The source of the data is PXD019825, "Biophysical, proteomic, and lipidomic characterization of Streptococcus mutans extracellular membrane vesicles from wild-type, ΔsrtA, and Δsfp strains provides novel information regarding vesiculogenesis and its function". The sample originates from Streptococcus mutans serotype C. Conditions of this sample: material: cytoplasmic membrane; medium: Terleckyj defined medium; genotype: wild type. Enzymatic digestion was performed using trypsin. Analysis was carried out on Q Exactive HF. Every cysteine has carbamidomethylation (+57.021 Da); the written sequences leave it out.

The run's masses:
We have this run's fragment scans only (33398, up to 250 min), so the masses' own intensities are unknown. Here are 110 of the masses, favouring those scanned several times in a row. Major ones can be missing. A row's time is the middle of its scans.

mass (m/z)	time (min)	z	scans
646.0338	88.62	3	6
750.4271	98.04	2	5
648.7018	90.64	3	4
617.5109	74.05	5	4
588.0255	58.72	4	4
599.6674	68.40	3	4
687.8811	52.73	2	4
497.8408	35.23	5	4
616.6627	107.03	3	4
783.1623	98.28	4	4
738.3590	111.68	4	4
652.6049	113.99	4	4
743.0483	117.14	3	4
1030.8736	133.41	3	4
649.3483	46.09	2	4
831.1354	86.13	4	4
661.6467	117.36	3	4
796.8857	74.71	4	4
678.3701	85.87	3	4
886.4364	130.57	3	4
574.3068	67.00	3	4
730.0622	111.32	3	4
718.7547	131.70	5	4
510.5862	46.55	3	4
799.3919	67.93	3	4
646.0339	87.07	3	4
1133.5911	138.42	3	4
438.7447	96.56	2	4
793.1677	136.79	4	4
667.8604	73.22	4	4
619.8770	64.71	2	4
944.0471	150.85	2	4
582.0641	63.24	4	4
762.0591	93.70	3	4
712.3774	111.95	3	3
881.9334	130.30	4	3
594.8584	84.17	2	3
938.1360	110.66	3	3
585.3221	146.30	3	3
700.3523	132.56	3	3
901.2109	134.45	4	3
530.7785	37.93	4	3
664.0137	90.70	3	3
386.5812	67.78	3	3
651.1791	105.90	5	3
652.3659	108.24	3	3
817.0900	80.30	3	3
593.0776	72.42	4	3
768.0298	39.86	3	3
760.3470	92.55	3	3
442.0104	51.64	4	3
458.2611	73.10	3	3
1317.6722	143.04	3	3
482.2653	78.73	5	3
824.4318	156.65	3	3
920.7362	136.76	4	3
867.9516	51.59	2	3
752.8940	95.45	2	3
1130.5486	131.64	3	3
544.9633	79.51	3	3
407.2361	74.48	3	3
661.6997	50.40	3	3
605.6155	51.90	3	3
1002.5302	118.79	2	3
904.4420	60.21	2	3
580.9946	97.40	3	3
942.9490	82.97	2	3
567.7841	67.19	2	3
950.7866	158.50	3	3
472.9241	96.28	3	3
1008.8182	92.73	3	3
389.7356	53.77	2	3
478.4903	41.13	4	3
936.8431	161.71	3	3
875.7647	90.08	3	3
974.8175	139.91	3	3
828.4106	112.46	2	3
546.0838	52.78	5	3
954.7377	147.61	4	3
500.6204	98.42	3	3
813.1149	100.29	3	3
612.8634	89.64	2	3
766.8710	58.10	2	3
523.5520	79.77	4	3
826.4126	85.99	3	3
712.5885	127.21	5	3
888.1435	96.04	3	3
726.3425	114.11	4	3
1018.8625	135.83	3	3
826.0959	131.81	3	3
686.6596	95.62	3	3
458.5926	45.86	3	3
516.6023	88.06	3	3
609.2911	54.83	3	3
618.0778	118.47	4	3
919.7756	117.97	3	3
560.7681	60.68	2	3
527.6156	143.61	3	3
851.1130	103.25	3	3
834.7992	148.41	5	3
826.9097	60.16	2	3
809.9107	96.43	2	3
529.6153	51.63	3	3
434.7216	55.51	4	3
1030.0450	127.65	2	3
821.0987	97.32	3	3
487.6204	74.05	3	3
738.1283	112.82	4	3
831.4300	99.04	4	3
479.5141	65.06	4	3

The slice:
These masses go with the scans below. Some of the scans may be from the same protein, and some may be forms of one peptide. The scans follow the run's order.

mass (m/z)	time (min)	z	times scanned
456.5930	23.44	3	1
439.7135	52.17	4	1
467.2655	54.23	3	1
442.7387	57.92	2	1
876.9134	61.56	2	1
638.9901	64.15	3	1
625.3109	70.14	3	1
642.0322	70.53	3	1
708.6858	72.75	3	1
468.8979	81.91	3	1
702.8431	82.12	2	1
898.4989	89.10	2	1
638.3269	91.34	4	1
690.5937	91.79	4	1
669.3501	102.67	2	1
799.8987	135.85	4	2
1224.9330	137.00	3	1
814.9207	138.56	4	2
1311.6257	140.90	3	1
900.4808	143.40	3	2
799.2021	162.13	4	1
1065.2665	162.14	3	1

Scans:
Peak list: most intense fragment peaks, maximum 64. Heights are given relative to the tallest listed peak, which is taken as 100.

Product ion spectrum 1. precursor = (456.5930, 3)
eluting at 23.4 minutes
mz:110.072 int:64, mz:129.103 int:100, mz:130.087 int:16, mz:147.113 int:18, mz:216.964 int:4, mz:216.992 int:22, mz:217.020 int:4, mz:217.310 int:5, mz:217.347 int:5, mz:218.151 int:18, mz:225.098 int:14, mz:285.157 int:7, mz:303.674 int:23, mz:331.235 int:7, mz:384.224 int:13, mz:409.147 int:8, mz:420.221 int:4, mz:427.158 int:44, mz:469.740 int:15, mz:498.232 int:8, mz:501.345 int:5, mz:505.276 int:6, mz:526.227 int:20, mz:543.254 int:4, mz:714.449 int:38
Top hit: HSSDVKGGVAVIAK (firm)
Fragment assignments: 110.07 imm H, 129.10 y1-H2O, 130.09 y1-NH3, 147.11 y1, 218.15 y2, 225.10 b2, 285.16 internal GGVA, 331.24 y3, 409.15 b4-H2O, 427.16 b4, 469.74 b10++, 498.23 a5, 501.35 y5, 526.23 b5, 714.45 y8

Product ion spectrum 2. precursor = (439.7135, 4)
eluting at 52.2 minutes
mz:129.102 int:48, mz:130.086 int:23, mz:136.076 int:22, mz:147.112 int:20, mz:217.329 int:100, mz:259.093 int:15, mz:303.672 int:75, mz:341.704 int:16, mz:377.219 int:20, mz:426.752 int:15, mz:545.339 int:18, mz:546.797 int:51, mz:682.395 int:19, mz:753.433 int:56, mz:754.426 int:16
Top hit: MNDDGIEEVAHRIEK (good)
Fragment assignments: 129.10 y1-H2O, 130.09 y1-NH3, 147.11 y1, 259.09 internal EE, 341.70 y5++, 377.22 y6++, 426.75 y7++, 545.34 y4, 546.80 y9-H2O++, 682.40 y5, 753.43 y6

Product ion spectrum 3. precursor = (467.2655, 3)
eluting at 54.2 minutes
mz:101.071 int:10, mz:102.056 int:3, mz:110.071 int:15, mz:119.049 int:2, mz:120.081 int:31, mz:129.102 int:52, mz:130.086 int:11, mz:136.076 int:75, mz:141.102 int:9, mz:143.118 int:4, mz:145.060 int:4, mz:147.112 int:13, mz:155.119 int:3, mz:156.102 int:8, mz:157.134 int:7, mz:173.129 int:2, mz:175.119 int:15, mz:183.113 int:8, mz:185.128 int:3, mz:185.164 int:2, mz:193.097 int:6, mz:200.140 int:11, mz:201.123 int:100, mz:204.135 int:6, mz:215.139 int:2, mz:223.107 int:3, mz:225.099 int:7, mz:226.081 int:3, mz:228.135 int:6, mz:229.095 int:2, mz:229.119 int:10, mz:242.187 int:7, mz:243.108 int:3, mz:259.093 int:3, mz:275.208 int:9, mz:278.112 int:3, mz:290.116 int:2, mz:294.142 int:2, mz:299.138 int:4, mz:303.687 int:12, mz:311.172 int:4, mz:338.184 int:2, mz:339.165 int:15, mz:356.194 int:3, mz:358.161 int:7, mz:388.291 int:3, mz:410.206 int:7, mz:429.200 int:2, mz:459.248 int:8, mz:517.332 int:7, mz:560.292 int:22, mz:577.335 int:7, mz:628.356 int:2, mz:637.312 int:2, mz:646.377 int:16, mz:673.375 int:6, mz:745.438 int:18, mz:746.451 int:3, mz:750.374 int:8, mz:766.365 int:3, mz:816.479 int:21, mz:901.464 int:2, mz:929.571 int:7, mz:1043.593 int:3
Top hit: DIQNLAVEEIKK (firm)
Fragment assignments: 101.07 imm Q, 102.06 imm E, 129.10 y1-H2O, 130.09 y1-NH3, 147.11 y1, 201.12 a2, 229.12 b2, 275.21 y2, 339.17 b3-H2O, 356.19 internal IQN, 358.16 internal VEE, 388.29 y3, 429.20 internal AVEE, 517.33 y4, 577.34 y10-H2O++, 628.36 y5-H2O, 646.38 y5, 745.44 y6, 816.48 y7, 929.57 y8, 1043.59 y9

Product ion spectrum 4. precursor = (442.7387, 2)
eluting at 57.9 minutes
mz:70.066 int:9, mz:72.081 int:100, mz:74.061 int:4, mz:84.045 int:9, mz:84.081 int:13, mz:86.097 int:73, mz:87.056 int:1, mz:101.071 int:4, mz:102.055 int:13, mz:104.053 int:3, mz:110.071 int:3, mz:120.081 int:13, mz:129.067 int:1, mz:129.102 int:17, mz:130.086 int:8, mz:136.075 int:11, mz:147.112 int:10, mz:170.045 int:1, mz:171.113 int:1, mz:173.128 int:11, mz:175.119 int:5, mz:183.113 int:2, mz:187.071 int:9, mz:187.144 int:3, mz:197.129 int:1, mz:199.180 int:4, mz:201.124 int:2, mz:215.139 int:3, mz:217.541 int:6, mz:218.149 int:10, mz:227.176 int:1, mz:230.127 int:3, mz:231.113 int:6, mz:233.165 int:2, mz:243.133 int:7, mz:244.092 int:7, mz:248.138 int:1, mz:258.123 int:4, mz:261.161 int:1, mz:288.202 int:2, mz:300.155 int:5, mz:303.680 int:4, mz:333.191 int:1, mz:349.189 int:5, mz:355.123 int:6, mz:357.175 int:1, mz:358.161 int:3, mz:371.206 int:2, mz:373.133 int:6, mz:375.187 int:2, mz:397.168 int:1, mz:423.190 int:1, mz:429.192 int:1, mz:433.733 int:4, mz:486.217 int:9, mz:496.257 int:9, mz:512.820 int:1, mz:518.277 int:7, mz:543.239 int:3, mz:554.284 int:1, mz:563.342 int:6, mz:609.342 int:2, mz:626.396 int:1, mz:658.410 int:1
Top hit: QFIFMAK (firm)
Fragment assignments: 84.05 imm Q-NH3, 84.08 imm K-NH3, 86.10 imm L/I, 101.07 a1, 104.05 imm M, 120.08 imm F, 129.10 y1-H2O, 130.09 y1-NH3, 147.11 y1, 201.12 y2-NH3, 218.15 y2, 248.14 a2, 258.12 b2-H2O, 349.19 y3, 371.21 b3-H2O, 433.73 p-H2O++, 496.26 y4, 518.28 b4-H2O, 609.34 y5

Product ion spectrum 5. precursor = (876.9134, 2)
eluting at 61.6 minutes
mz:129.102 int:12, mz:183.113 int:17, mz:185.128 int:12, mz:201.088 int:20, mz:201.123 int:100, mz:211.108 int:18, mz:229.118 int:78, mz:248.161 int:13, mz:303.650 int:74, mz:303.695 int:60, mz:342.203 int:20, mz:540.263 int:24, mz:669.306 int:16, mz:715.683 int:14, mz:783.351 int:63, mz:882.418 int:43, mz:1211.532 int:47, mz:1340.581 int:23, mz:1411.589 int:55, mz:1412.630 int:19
Top hit: EVIAEDDVVNEYETK (firm)
Fragment assignments: 129.10 y1-H2O, 185.13 internal IA, 201.09 internal AE, 201.12 a2, 211.11 b2-H2O, 229.12 b2, 248.16 y2, 342.20 b3, 540.26 y4, 669.31 y5, 783.35 y6, 882.42 y7, 1211.53 y10, 1340.58 y11

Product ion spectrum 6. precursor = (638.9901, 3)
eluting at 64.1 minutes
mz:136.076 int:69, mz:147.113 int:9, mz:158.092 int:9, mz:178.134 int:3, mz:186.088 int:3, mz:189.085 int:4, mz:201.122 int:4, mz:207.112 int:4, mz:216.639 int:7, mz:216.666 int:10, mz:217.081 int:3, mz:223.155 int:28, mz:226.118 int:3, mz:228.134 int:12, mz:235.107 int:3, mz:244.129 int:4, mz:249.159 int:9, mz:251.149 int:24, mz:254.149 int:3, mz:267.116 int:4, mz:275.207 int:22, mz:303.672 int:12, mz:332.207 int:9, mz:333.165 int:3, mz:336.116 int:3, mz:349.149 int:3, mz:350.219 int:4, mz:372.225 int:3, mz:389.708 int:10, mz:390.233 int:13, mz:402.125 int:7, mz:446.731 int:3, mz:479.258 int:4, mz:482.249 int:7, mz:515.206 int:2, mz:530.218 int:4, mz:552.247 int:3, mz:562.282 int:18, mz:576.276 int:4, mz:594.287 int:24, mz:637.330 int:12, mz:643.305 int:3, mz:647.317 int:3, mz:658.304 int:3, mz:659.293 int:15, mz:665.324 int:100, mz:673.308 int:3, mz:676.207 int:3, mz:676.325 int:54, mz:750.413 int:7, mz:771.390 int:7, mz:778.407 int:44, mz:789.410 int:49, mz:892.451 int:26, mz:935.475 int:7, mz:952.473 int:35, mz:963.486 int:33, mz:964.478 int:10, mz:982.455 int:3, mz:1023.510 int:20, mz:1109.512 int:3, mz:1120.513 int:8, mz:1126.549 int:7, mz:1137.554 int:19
Top hit: HIVEDALNAYINGDDKK (firm)
Fragment assignments: 136.08 imm Y, 147.11 y1, 158.09 internal NA-CO, 186.09 internal NA, 207.11 internal AY-CO, 223.16 a2, 228.13 internal LN, 235.11 internal AY, 244.13 y4-H2O++, 251.15 b2, 275.21 y2, 332.21 b3-H2O, 333.17 b6++, 349.15 internal NAY, 350.22 b3, 372.23 y3-H2O, 389.71 b7++, 390.23 y3, 402.13 internal NGDD, 446.73 b8++, 479.26 b4, 482.25 b9++, 562.28 y5, 576.28 b5-H2O, 594.29 b5, 637.33 a6, 647.32 b6-H2O, 659.29 y6-NH3, 665.32 b6, 676.33 y6, 750.41 a7, 778.41 b7, 789.41 y7, 892.45 b8, 952.47 y8, 963.49 b9, 1023.51 y9, 1126.55 b10, 1137.55 y10

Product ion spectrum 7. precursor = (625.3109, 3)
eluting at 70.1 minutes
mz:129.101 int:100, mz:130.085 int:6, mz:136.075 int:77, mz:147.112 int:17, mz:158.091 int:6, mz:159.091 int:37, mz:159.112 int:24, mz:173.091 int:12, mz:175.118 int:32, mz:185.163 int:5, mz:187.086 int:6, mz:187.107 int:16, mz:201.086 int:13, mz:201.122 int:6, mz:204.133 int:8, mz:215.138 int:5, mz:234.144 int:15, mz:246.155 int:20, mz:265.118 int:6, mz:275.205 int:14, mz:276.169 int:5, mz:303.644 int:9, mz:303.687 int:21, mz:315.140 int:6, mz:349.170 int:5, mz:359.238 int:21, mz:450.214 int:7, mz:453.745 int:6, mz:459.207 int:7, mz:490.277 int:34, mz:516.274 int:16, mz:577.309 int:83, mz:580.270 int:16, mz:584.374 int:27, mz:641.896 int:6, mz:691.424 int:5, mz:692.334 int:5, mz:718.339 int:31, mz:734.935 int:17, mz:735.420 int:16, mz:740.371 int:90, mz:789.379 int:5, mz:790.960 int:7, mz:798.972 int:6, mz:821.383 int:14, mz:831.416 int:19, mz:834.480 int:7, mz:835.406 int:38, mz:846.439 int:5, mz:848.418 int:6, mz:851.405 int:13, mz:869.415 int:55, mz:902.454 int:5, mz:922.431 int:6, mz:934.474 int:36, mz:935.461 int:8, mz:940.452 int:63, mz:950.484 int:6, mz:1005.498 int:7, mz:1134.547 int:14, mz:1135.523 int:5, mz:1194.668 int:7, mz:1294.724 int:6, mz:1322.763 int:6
Top hit: FKICGATGVAEYSMIAR (firm)
Fragment assignments: 136.08 imm Y, 158.09 y1-NH3, 173.09 internal AT, 175.12 y1, 201.09 internal AE, 246.16 y2, 276.17 b2, 359.24 y3, 490.28 y4, 577.31 y5, 740.37 y6, 835.41 b8, 851.41 y7-H2O, 869.42 y7, 922.43 y8-H2O, 934.47 b9, 940.45 y8, 1134.55 b11

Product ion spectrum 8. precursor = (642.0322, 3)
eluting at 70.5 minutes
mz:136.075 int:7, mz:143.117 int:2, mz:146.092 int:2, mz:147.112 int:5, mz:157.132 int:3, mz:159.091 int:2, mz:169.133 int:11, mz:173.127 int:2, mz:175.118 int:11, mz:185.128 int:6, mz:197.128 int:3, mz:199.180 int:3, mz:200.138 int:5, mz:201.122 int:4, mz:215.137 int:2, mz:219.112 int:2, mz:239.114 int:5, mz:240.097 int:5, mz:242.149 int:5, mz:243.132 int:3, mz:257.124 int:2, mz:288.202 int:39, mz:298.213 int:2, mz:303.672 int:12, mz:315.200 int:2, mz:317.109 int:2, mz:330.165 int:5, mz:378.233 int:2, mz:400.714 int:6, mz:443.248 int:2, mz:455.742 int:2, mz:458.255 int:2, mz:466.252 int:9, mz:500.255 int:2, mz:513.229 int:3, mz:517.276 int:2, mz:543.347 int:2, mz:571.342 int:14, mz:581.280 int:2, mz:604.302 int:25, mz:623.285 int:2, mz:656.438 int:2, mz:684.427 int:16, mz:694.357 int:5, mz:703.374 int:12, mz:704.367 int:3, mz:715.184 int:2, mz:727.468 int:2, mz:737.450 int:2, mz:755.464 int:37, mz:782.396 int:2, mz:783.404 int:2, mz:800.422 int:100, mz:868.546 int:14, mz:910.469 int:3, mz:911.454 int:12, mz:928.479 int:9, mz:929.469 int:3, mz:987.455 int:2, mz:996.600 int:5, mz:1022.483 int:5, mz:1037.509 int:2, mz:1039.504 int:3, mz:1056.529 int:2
Top hit: KSLEIIALQQPVSNDLR (firm)
Fragment assignments: 157.13 internal IA-CO, 169.13 internal PV-CO, 173.13 internal SL-CO, 175.12 y1, 185.13 internal IA, 197.13 internal PV, 201.12 internal SL, 215.14 internal LE-CO, 242.15 internal LQ, 243.13 internal LE, 257.12 internal QQ, 288.20 y2, 298.21 internal IIA, 317.11 internal SND, 330.17 internal SLE, 378.23 b7++, 400.71 y7++, 443.25 internal SLEI, 455.74 y8-H2O++, 458.26 b4, 513.23 internal PVSND, 517.28 y4, 543.35 a5, 571.34 b5, 604.30 y5, 684.43 b6, 703.37 y6, 727.47 a7, 737.45 b7-H2O, 755.46 b7, 783.40 y7-NH3, 800.42 y7, 868.55 b8, 910.47 y8-H2O, 911.45 y8-NH3, 928.48 y8, 996.60 b9, 1039.50 y9-NH3, 1056.53 y9

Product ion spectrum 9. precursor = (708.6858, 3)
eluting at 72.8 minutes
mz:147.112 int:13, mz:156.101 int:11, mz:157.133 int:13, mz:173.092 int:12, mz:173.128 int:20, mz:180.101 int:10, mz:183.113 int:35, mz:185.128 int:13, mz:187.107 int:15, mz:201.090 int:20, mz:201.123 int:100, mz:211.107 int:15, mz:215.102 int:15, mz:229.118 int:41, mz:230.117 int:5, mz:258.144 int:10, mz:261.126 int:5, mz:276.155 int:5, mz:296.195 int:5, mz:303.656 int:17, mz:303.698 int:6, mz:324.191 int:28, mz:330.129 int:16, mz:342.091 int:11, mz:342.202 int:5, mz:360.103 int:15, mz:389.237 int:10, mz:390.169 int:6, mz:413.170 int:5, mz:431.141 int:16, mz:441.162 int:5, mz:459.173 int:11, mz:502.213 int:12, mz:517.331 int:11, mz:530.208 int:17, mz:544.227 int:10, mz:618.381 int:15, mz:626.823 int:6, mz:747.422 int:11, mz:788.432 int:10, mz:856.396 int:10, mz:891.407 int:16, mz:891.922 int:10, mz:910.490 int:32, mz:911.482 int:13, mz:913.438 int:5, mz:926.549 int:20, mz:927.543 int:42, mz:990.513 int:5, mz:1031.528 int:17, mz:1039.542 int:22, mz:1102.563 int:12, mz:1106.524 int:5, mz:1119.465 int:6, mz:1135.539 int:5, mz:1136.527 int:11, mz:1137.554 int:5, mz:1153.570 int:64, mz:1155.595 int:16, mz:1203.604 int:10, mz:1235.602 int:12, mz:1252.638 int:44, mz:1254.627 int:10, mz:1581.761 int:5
Top hit: EVIAEDDVVNEYETKLEK picked at isotope +1 (firm)
Fragment assignments: 147.11 y1, 157.13 internal IA-CO, 185.13 internal IA, 187.11 internal DV-CO, 201.12 a2, 211.11 b2-H2O, 215.10 internal DV, 229.12 b2, 258.14 y2-H2O, 276.16 y2, 324.19 b3-H2O, 330.13 internal DDV, 342.09 internal EDD-H2O, 342.20 b3, 360.10 internal EDD, 389.24 y3, 431.14 internal AEDD, 459.17 internal EDDV, 517.33 y4, 618.38 y5, 626.82 y10++, 747.42 y6, 910.49 y7, 1153.57 y9, 1235.60 y10-NH3, 1252.64 y10, 1581.76 y13

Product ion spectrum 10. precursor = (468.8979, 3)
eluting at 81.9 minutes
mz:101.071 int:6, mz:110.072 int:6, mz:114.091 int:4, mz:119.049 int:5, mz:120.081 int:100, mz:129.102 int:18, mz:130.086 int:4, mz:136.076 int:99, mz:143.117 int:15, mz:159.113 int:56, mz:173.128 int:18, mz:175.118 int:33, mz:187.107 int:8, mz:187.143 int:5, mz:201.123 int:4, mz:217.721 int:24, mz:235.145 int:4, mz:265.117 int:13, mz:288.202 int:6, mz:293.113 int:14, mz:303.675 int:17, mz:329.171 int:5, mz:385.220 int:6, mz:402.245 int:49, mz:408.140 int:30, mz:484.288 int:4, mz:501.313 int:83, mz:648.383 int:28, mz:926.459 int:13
Top hit: SVYEDYFVNIR (firm)
Fragment assignments: 120.08 imm F, 136.08 imm Y, 159.11 a2, 175.12 y1, 187.11 b2, 265.12 internal YE-CO, 288.20 y2, 293.11 internal YE, 385.22 y3-NH3, 402.25 y3, 408.14 internal YED, 484.29 y4-NH3, 501.31 y4, 648.38 y5

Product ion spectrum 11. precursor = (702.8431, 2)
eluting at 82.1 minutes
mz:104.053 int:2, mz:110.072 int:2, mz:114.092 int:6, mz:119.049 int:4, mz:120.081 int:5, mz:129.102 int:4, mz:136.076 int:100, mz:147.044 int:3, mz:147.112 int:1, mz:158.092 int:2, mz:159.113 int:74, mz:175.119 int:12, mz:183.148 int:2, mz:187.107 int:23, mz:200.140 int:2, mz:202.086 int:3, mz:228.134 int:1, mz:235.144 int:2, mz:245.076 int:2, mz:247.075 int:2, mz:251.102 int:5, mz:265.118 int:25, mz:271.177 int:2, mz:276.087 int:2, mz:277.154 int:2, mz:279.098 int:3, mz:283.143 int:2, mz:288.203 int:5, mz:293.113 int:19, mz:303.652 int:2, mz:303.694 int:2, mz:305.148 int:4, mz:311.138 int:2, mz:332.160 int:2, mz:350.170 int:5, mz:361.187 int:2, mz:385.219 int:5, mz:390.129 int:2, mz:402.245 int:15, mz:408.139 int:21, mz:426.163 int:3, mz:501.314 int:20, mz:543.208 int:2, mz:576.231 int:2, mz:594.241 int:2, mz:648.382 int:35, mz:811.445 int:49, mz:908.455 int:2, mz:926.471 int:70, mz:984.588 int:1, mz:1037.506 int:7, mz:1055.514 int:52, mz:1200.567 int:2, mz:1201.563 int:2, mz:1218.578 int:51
Same neutral mass as scan 10, in a different charge state and at about the same time. Recurring here: that scan's b2, y1, y2, y3, y4 and y5.
Top hit: SVYEDYFVNIR (firm)
Fragment assignments: 120.08 imm F, 136.08 imm Y, 158.09 y1-NH3, 159.11 a2, 175.12 y1, 187.11 b2, 200.14 internal NI-CO, 228.13 internal NI, 245.08 internal ED, 251.10 internal DY-CO, 265.12 internal YE-CO, 271.18 y2-NH3, 279.10 internal DY, 283.14 internal YF-CO, 288.20 y2, 293.11 internal YE, 311.14 internal YF, 332.16 b3-H2O, 350.17 b3, 361.19 internal FVN, 385.22 y3-NH3, 390.13 internal YED-H2O, 402.25 y3, 408.14 internal YED, 426.16 internal DYF, 501.31 y4, 576.23 b5-H2O, 594.24 b5, 648.38 y5, 811.45 y6, 908.46 y7-H2O, 926.47 y7, 1037.51 y8-H2O, 1055.51 y8, 1200.57 y9-H2O, 1201.56 y9-H2O 13C, 1218.58 y9

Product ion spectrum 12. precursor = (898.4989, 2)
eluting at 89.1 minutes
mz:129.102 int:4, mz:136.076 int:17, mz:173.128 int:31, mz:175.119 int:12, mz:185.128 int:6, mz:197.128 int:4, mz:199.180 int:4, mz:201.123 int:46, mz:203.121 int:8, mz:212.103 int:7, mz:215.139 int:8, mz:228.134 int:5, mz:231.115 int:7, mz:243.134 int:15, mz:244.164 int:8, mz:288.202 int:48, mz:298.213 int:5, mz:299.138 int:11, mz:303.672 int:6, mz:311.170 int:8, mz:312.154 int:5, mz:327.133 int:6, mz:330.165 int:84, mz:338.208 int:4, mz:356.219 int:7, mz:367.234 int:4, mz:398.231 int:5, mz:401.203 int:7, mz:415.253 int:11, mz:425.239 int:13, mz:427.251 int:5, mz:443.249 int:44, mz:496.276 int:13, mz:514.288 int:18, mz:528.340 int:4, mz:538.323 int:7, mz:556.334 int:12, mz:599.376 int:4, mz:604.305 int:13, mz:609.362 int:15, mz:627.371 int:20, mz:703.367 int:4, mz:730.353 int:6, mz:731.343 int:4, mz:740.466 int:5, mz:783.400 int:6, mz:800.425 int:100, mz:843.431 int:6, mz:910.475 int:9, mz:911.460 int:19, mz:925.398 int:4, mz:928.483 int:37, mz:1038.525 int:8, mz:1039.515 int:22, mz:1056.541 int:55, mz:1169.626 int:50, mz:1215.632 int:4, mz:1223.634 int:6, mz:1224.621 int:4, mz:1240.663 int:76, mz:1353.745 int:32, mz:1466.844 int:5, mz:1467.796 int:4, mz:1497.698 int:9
Compared with scan 8, the neutral mass is about 128.09 Da lighter. The peaks in common include scan 8's y1, y2, y5, y6, y7, y8 and y9. Moved by the same mass: scan 8's b4 to 330.17 (b3 here), b5 to 443.25 (b4 here), b6 to 556.33 (b5 here), b7 to 627.37 (b6 here).
Top hit: SLEIIALQQPVSNDLR (firm)
Fragment assignments: 173.13 a2, 175.12 y1, 185.13 internal IA, 197.13 internal PV, 201.12 b2, 215.14 internal LE-CO, 243.13 internal LE, 288.20 y2, 298.21 internal IIA, 312.15 b3-H2O, 330.17 b3, 338.21 internal LEI-H2O, 356.22 internal LEI, 415.25 a4, 425.24 b4-H2O, 427.25 internal EIIA, 443.25 b4, 528.34 a5, 538.32 b5-H2O, 556.33 b5, 599.38 a6, 604.31 y5, 609.36 b6-H2O, 627.37 b6, 703.37 y6, 783.40 y7-NH3, 800.43 y7, 910.48 y8-H2O, 911.46 y8-NH3, 928.48 y8, 1038.53 y9-H2O, 1039.52 y9-NH3, 1056.54 y9, 1169.63 y10, 1223.63 y11-NH3, 1240.66 y11, 1353.75 y12

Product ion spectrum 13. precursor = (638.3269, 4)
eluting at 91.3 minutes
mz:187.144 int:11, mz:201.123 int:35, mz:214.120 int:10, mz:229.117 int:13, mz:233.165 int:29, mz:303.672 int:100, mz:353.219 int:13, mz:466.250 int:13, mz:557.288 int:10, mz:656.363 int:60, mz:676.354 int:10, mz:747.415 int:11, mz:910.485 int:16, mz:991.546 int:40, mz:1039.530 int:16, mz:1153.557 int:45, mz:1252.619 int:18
Top hit: DLAKEVIAEDDVVNEYETKLEK (good)
Fragment assignments: 201.12 a2, 229.12 b2, 557.29 b5, 656.36 b6, 676.35 y11++, 747.42 y6, 910.49 y7, 1039.53 y8, 1153.56 y9, 1252.62 y10

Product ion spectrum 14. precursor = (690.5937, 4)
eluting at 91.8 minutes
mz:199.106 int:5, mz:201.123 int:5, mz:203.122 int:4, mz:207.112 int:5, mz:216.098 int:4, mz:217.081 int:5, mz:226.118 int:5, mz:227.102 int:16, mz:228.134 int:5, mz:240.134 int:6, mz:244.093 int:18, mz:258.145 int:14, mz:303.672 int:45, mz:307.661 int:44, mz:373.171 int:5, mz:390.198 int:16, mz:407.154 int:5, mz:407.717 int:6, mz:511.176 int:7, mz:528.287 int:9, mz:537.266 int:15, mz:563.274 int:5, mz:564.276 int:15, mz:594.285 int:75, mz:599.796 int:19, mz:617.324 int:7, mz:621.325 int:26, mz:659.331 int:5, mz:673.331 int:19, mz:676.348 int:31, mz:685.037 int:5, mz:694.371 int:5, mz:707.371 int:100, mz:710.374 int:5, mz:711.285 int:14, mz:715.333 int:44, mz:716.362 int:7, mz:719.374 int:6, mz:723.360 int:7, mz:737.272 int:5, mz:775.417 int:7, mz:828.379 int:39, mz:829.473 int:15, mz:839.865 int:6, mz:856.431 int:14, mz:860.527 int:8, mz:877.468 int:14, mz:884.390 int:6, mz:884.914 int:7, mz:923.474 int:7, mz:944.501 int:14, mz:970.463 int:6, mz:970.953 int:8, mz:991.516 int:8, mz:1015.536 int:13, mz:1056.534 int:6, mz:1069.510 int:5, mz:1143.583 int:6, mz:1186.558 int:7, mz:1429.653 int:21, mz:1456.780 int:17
Top hit: KNDTFISLHEEDPELNGILGFNEK (firm)
Fragment assignments: 199.11 internal PE-CO, 201.12 internal IS, 216.10 internal NE-CO, 217.08 internal DT, 226.12 b2-NH3, 227.10 internal PE, 228.13 internal LN, 244.09 internal NE, 258.15 y2-H2O, 373.17 y3-NH3, 390.20 y3, 511.18 internal HEED, 537.27 y4, 594.29 y5, 617.32 y11++, 707.37 y6, 715.33 b12++, 719.37 b6, 723.36 y13++, 828.38 b14++, 877.47 y8, 884.91 b15++, 970.46 b17++, 991.52 y9, 1056.53 b9, 1429.65 b12

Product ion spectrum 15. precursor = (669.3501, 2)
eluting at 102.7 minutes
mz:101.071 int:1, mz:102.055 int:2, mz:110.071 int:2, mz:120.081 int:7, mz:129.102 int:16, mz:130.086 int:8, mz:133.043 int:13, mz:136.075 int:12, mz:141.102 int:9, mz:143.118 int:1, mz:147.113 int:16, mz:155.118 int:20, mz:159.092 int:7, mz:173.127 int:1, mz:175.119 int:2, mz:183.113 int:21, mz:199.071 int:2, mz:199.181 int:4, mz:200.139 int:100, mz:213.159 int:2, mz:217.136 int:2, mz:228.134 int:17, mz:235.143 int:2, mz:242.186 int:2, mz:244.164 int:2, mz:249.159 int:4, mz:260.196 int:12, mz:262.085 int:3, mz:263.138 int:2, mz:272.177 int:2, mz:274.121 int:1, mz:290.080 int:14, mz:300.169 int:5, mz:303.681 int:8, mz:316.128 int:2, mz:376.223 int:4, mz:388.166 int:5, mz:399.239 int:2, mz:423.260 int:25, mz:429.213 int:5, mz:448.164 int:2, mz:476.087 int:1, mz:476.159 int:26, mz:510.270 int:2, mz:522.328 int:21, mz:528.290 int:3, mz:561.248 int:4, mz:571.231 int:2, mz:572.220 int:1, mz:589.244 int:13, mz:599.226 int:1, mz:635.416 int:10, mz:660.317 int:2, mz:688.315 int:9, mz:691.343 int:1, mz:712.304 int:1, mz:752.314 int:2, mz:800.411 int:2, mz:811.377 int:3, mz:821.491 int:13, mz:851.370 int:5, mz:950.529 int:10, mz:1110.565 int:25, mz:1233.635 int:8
Top hit: NICEWIVYLK (firm)
Fragment assignments: 102.06 imm E, 129.10 y1-H2O, 130.09 y1-NH3, 133.04 imm C(cam), 136.08 imm Y, 147.11 y1, 159.09 imm W, 200.14 a2, 213.16 internal IV, 228.13 b2, 235.14 internal VY-CO, 242.19 y2-H2O, 260.20 y2, 262.09 internal CE-CO, 263.14 internal VY, 272.18 internal WI-CO, 274.12 internal IC, 290.08 internal CE, 300.17 internal WI, 316.13 internal EW, 376.22 internal IVY, 388.17 b3, 399.24 internal WIV, 423.26 y3, 429.21 internal EWI, 476.16 internal CEW, 522.33 y4, 589.24 internal ICEW, 635.42 y5, 821.49 y6, 950.53 y7, 1110.57 y8

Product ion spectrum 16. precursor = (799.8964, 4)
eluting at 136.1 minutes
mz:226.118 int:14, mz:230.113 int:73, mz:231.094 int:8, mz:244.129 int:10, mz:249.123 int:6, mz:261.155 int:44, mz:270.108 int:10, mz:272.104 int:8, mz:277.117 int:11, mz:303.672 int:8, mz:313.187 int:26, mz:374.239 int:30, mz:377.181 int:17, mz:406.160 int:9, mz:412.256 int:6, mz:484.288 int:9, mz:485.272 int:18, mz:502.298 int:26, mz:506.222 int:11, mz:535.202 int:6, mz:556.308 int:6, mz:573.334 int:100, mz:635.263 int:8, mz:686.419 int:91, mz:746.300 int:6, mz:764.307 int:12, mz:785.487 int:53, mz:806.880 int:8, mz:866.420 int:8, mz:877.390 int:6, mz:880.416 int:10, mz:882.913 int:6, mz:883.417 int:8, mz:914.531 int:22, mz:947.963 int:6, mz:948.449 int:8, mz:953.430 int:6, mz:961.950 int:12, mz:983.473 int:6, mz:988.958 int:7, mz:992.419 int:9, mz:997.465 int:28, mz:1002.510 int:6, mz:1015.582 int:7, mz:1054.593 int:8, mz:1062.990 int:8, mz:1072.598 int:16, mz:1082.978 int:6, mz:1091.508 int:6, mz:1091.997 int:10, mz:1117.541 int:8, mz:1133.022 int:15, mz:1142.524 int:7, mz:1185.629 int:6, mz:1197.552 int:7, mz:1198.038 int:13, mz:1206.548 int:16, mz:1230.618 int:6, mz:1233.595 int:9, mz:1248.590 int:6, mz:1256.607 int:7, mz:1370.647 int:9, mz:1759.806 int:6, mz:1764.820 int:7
Top hit: TQFEEELDKLHNQFYAMGTEVLAQINK (firm)
Fragment assignments: 230.11 b2, 244.13 y2-NH3, 249.12 internal FE-CO, 261.16 y2, 277.12 internal FE, 313.19 internal LAQ, 374.24 y3, 377.18 b3, 406.16 internal FEE, 412.26 internal VLAQ, 484.29 y4-H2O, 485.27 y4-NH3, 502.30 y4, 506.22 b4, 535.20 internal FEEE, 556.31 y5-NH3, 573.33 y5, 635.26 b5, 686.42 y6, 746.30 b6-H2O, 764.31 b6, 785.49 y7, 806.88 b13++, 877.39 b7, 880.42 b14++, 914.53 y8, 953.43 b15-NH3++, 961.95 b15++, 988.96 b16-NH3++, 992.42 b8, 997.47 b16++, 1015.58 y9, 1054.59 y10-H2O, 1062.99 b17++, 1072.60 y10, 1082.98 b18-NH3++, 1091.51 b18++, 1133.02 b19-H2O++, 1185.63 y11-H2O, 1198.04 b20-NH3++, 1206.55 b20++, 1233.60 b10, 1370.65 b11

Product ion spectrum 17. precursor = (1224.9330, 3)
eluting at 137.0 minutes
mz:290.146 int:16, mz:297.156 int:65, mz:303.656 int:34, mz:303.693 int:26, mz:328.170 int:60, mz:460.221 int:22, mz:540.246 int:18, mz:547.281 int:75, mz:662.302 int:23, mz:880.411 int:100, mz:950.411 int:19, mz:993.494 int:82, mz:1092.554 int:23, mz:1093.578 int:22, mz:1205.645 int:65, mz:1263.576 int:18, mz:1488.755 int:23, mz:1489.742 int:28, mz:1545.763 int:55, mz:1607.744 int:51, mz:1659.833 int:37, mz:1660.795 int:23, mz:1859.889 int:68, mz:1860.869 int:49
Top hit: MTINPAQLYDFDAGYLAENGPADLVIFADKEDR (good)
Fragment assignments: 290.15 y2, 297.16 internal PAQ, 328.17 b3-H2O, 460.22 b4, 540.25 b5-NH3, 547.28 y4, 662.30 y5, 880.41 y7, 993.49 y8, 1092.55 y9, 1205.65 y10, 1488.76 y13, 1545.76 y14, 1659.83 y15, 1859.89 y17

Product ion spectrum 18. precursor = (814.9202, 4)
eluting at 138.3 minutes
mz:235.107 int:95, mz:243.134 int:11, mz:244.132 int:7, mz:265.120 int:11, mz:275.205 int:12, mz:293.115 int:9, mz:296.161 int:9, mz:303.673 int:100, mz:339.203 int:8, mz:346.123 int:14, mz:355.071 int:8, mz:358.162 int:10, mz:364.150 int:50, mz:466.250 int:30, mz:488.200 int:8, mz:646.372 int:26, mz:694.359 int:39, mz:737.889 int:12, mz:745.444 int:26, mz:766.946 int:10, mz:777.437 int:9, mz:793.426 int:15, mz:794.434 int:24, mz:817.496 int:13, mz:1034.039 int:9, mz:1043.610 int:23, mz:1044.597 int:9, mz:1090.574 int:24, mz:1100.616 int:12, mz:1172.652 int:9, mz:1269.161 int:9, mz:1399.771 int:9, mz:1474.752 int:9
Compared with scan 3, this peptide measures about 1856.88 Da heavier. Recurring here: that scan's y2, y5, y6 and y9.
Top hit: AYEIAATDEIIDNYFKDIQNLAVEEIKK (good)
Fragment assignments: 235.11 b2, 243.13 internal EI, 265.12 internal YE-CO, 275.21 y2, 293.12 internal YE, 346.12 internal TDE, 358.16 internal DEI, 364.15 b3, 646.37 y5, 745.44 y6, 1034.04 y17++, 1043.61 y9, 1090.57 y18++, 1269.16 y21++, 1399.77 y12

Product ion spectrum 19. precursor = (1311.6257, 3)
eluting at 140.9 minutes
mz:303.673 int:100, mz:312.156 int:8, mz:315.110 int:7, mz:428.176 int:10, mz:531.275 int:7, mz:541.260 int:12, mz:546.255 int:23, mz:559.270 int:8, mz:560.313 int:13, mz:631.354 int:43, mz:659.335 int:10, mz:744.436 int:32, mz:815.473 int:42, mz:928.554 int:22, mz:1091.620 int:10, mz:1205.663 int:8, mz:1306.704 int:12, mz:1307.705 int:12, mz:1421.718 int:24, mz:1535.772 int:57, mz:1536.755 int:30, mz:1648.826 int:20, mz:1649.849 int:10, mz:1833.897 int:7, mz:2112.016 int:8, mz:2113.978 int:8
Top hit: none found

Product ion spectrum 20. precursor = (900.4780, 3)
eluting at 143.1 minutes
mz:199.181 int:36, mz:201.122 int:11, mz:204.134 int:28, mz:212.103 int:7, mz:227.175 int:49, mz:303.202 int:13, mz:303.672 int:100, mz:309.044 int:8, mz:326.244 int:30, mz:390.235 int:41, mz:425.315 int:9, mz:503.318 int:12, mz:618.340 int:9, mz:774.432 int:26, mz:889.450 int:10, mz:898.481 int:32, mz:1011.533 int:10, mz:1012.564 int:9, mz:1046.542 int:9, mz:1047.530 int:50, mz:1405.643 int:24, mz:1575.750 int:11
Top hit: unidentified

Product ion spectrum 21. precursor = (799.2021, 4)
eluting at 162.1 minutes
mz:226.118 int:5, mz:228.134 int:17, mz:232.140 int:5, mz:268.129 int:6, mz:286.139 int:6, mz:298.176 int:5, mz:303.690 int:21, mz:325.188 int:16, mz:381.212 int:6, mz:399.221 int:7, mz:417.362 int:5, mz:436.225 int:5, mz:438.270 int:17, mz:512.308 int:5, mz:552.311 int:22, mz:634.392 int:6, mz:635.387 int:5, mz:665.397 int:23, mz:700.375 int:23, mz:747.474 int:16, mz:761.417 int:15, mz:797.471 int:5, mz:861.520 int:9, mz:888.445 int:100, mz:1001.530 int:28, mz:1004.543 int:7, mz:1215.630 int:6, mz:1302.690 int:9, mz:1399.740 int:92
Top hit: INPAGVIPVIFASSITTIPSTILPFFQHGR (good)
Fragment assignments: 226.12 internal PAG, 228.13 b2, 232.14 y2, 268.13 internal PST-H2O, 286.14 internal PST, 298.18 internal IPS, 325.19 b3, 399.22 internal TIPS, 438.27 internal PAGVI, 512.31 internal PSTIL, 552.31 b6, 665.40 b7, 700.38 y12++, 861.52 b9, 888.45 y7, 1001.53 y8, 1302.69 y11, 1399.74 y12

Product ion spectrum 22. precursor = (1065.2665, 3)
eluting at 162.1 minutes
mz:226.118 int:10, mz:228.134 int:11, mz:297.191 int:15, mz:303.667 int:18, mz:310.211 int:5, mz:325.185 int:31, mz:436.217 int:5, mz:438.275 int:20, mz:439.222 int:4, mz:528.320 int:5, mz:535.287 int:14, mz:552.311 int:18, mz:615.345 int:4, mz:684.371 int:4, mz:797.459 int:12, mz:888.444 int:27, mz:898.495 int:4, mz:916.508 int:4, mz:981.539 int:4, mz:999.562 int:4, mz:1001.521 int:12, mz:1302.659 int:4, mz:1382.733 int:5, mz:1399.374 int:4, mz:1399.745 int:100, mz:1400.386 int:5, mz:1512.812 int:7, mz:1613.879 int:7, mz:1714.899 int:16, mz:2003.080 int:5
The same neutral mass as scan 21, at another charge and at about the same time. The peaks in common include scan 21's b2, b3, b6, y7, y8 and y12.
Top hit: INPAGVIPVIFASSITTIPSTILPFFQHGR (good)
Fragment assignments: 226.12 internal PAG, 228.13 b2, 297.19 a3, 310.21 internal VIP, 325.19 b3, 436.22 b5-NH3, 535.29 b6-NH3, 552.31 b6, 615.35 internal PVIFAS, 888.44 y7, 1001.52 y8, 1382.73 y12-NH3, 1399.75 y12, 1512.81 y13, 1613.88 y14, 1714.90 y15

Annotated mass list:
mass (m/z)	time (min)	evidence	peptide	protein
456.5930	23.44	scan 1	HSSDVKGGVAVIAK	1-acyl-sn-glycerol-3-phosphate acyltransferase (A0AAX1K0J7)
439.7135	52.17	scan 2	MNDDGIEEVAHRIEK	1-acyl-sn-glycerol-3-phosphate acyltransferase (A0AAX1K0J7)
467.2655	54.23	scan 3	DIQNLAVEEIKK	phoU
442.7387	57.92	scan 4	QFIFMAK	1-acyl-sn-glycerol-3-phosphate acyltransferase (A0AAX1K0J7)
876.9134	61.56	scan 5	EVIAEDDVVNEYETK	phoU
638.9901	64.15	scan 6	HIVEDALNAYINGDDKK	phoU
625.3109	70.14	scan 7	FKICGATGVAEYSMIAR	pyrC
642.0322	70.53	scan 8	KSLEIIALQQPVSNDLR	phoU
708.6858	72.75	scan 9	EVIAEDDVVNEYETKLEK picked at isotope +1	phoU
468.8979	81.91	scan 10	SVYEDYFVNIR	secY
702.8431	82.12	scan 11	SVYEDYFVNIR	secY
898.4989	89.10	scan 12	SLEIIALQQPVSNDLR	phoU
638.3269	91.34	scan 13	DLAKEVIAEDDVVNEYETKLEK	phoU
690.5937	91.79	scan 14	KNDTFISLHEEDPELNGILGFNEK	pyrC
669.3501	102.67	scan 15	NICEWIVYLK	phoU
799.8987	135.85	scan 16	TQFEEELDKLHNQFYAMGTEVLAQINK	phoU
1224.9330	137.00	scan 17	MTINPAQLYDFDAGYLAENGPADLVIFADKEDR	pyrC
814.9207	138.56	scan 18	AYEIAATDEIIDNYFKDIQNLAVEEIKK	phoU
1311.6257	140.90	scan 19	unknown	-
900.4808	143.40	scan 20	unknown	-
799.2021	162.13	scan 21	INPAGVIPVIFASSITTIPSTILPFFQHGR	secY
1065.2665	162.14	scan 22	INPAGVIPVIFASSITTIPSTILPFFQHGR	secY

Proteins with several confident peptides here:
- Scans 1, 2 and 4: 3 peptides of 1-acyl-sn-glycerol-3-phosphate acyltransferase (IGS65_004875, A0AAX1K0J7). These scans cover residues 59-65, 119-132 and 174-188 of its 250 residues.
- Scans 3, 5, 6, 8, 9, 12, 13, 15, 16 and 18: 10 peptides of Phosphate-specific transport system accessory protein PhoU (phoU, A0AAX1K416). These scans cover residues 4-30, 41-79, 130-174 and 201-210 of its 217 residues.
- Scans 7, 14 and 17: 3 peptides of Dihydroorotase (pyrC, A0AAX1K3H1). These scans cover residues 169-192, 198-214 and 353-385 of its 422 residues.
- Scans 10, 11, 21 and 22: 2 peptides of Protein translocase subunit SecY (secY, A0AAX1K0Z6). These scans cover residues 198-208 and 264-293 of its 434 residues.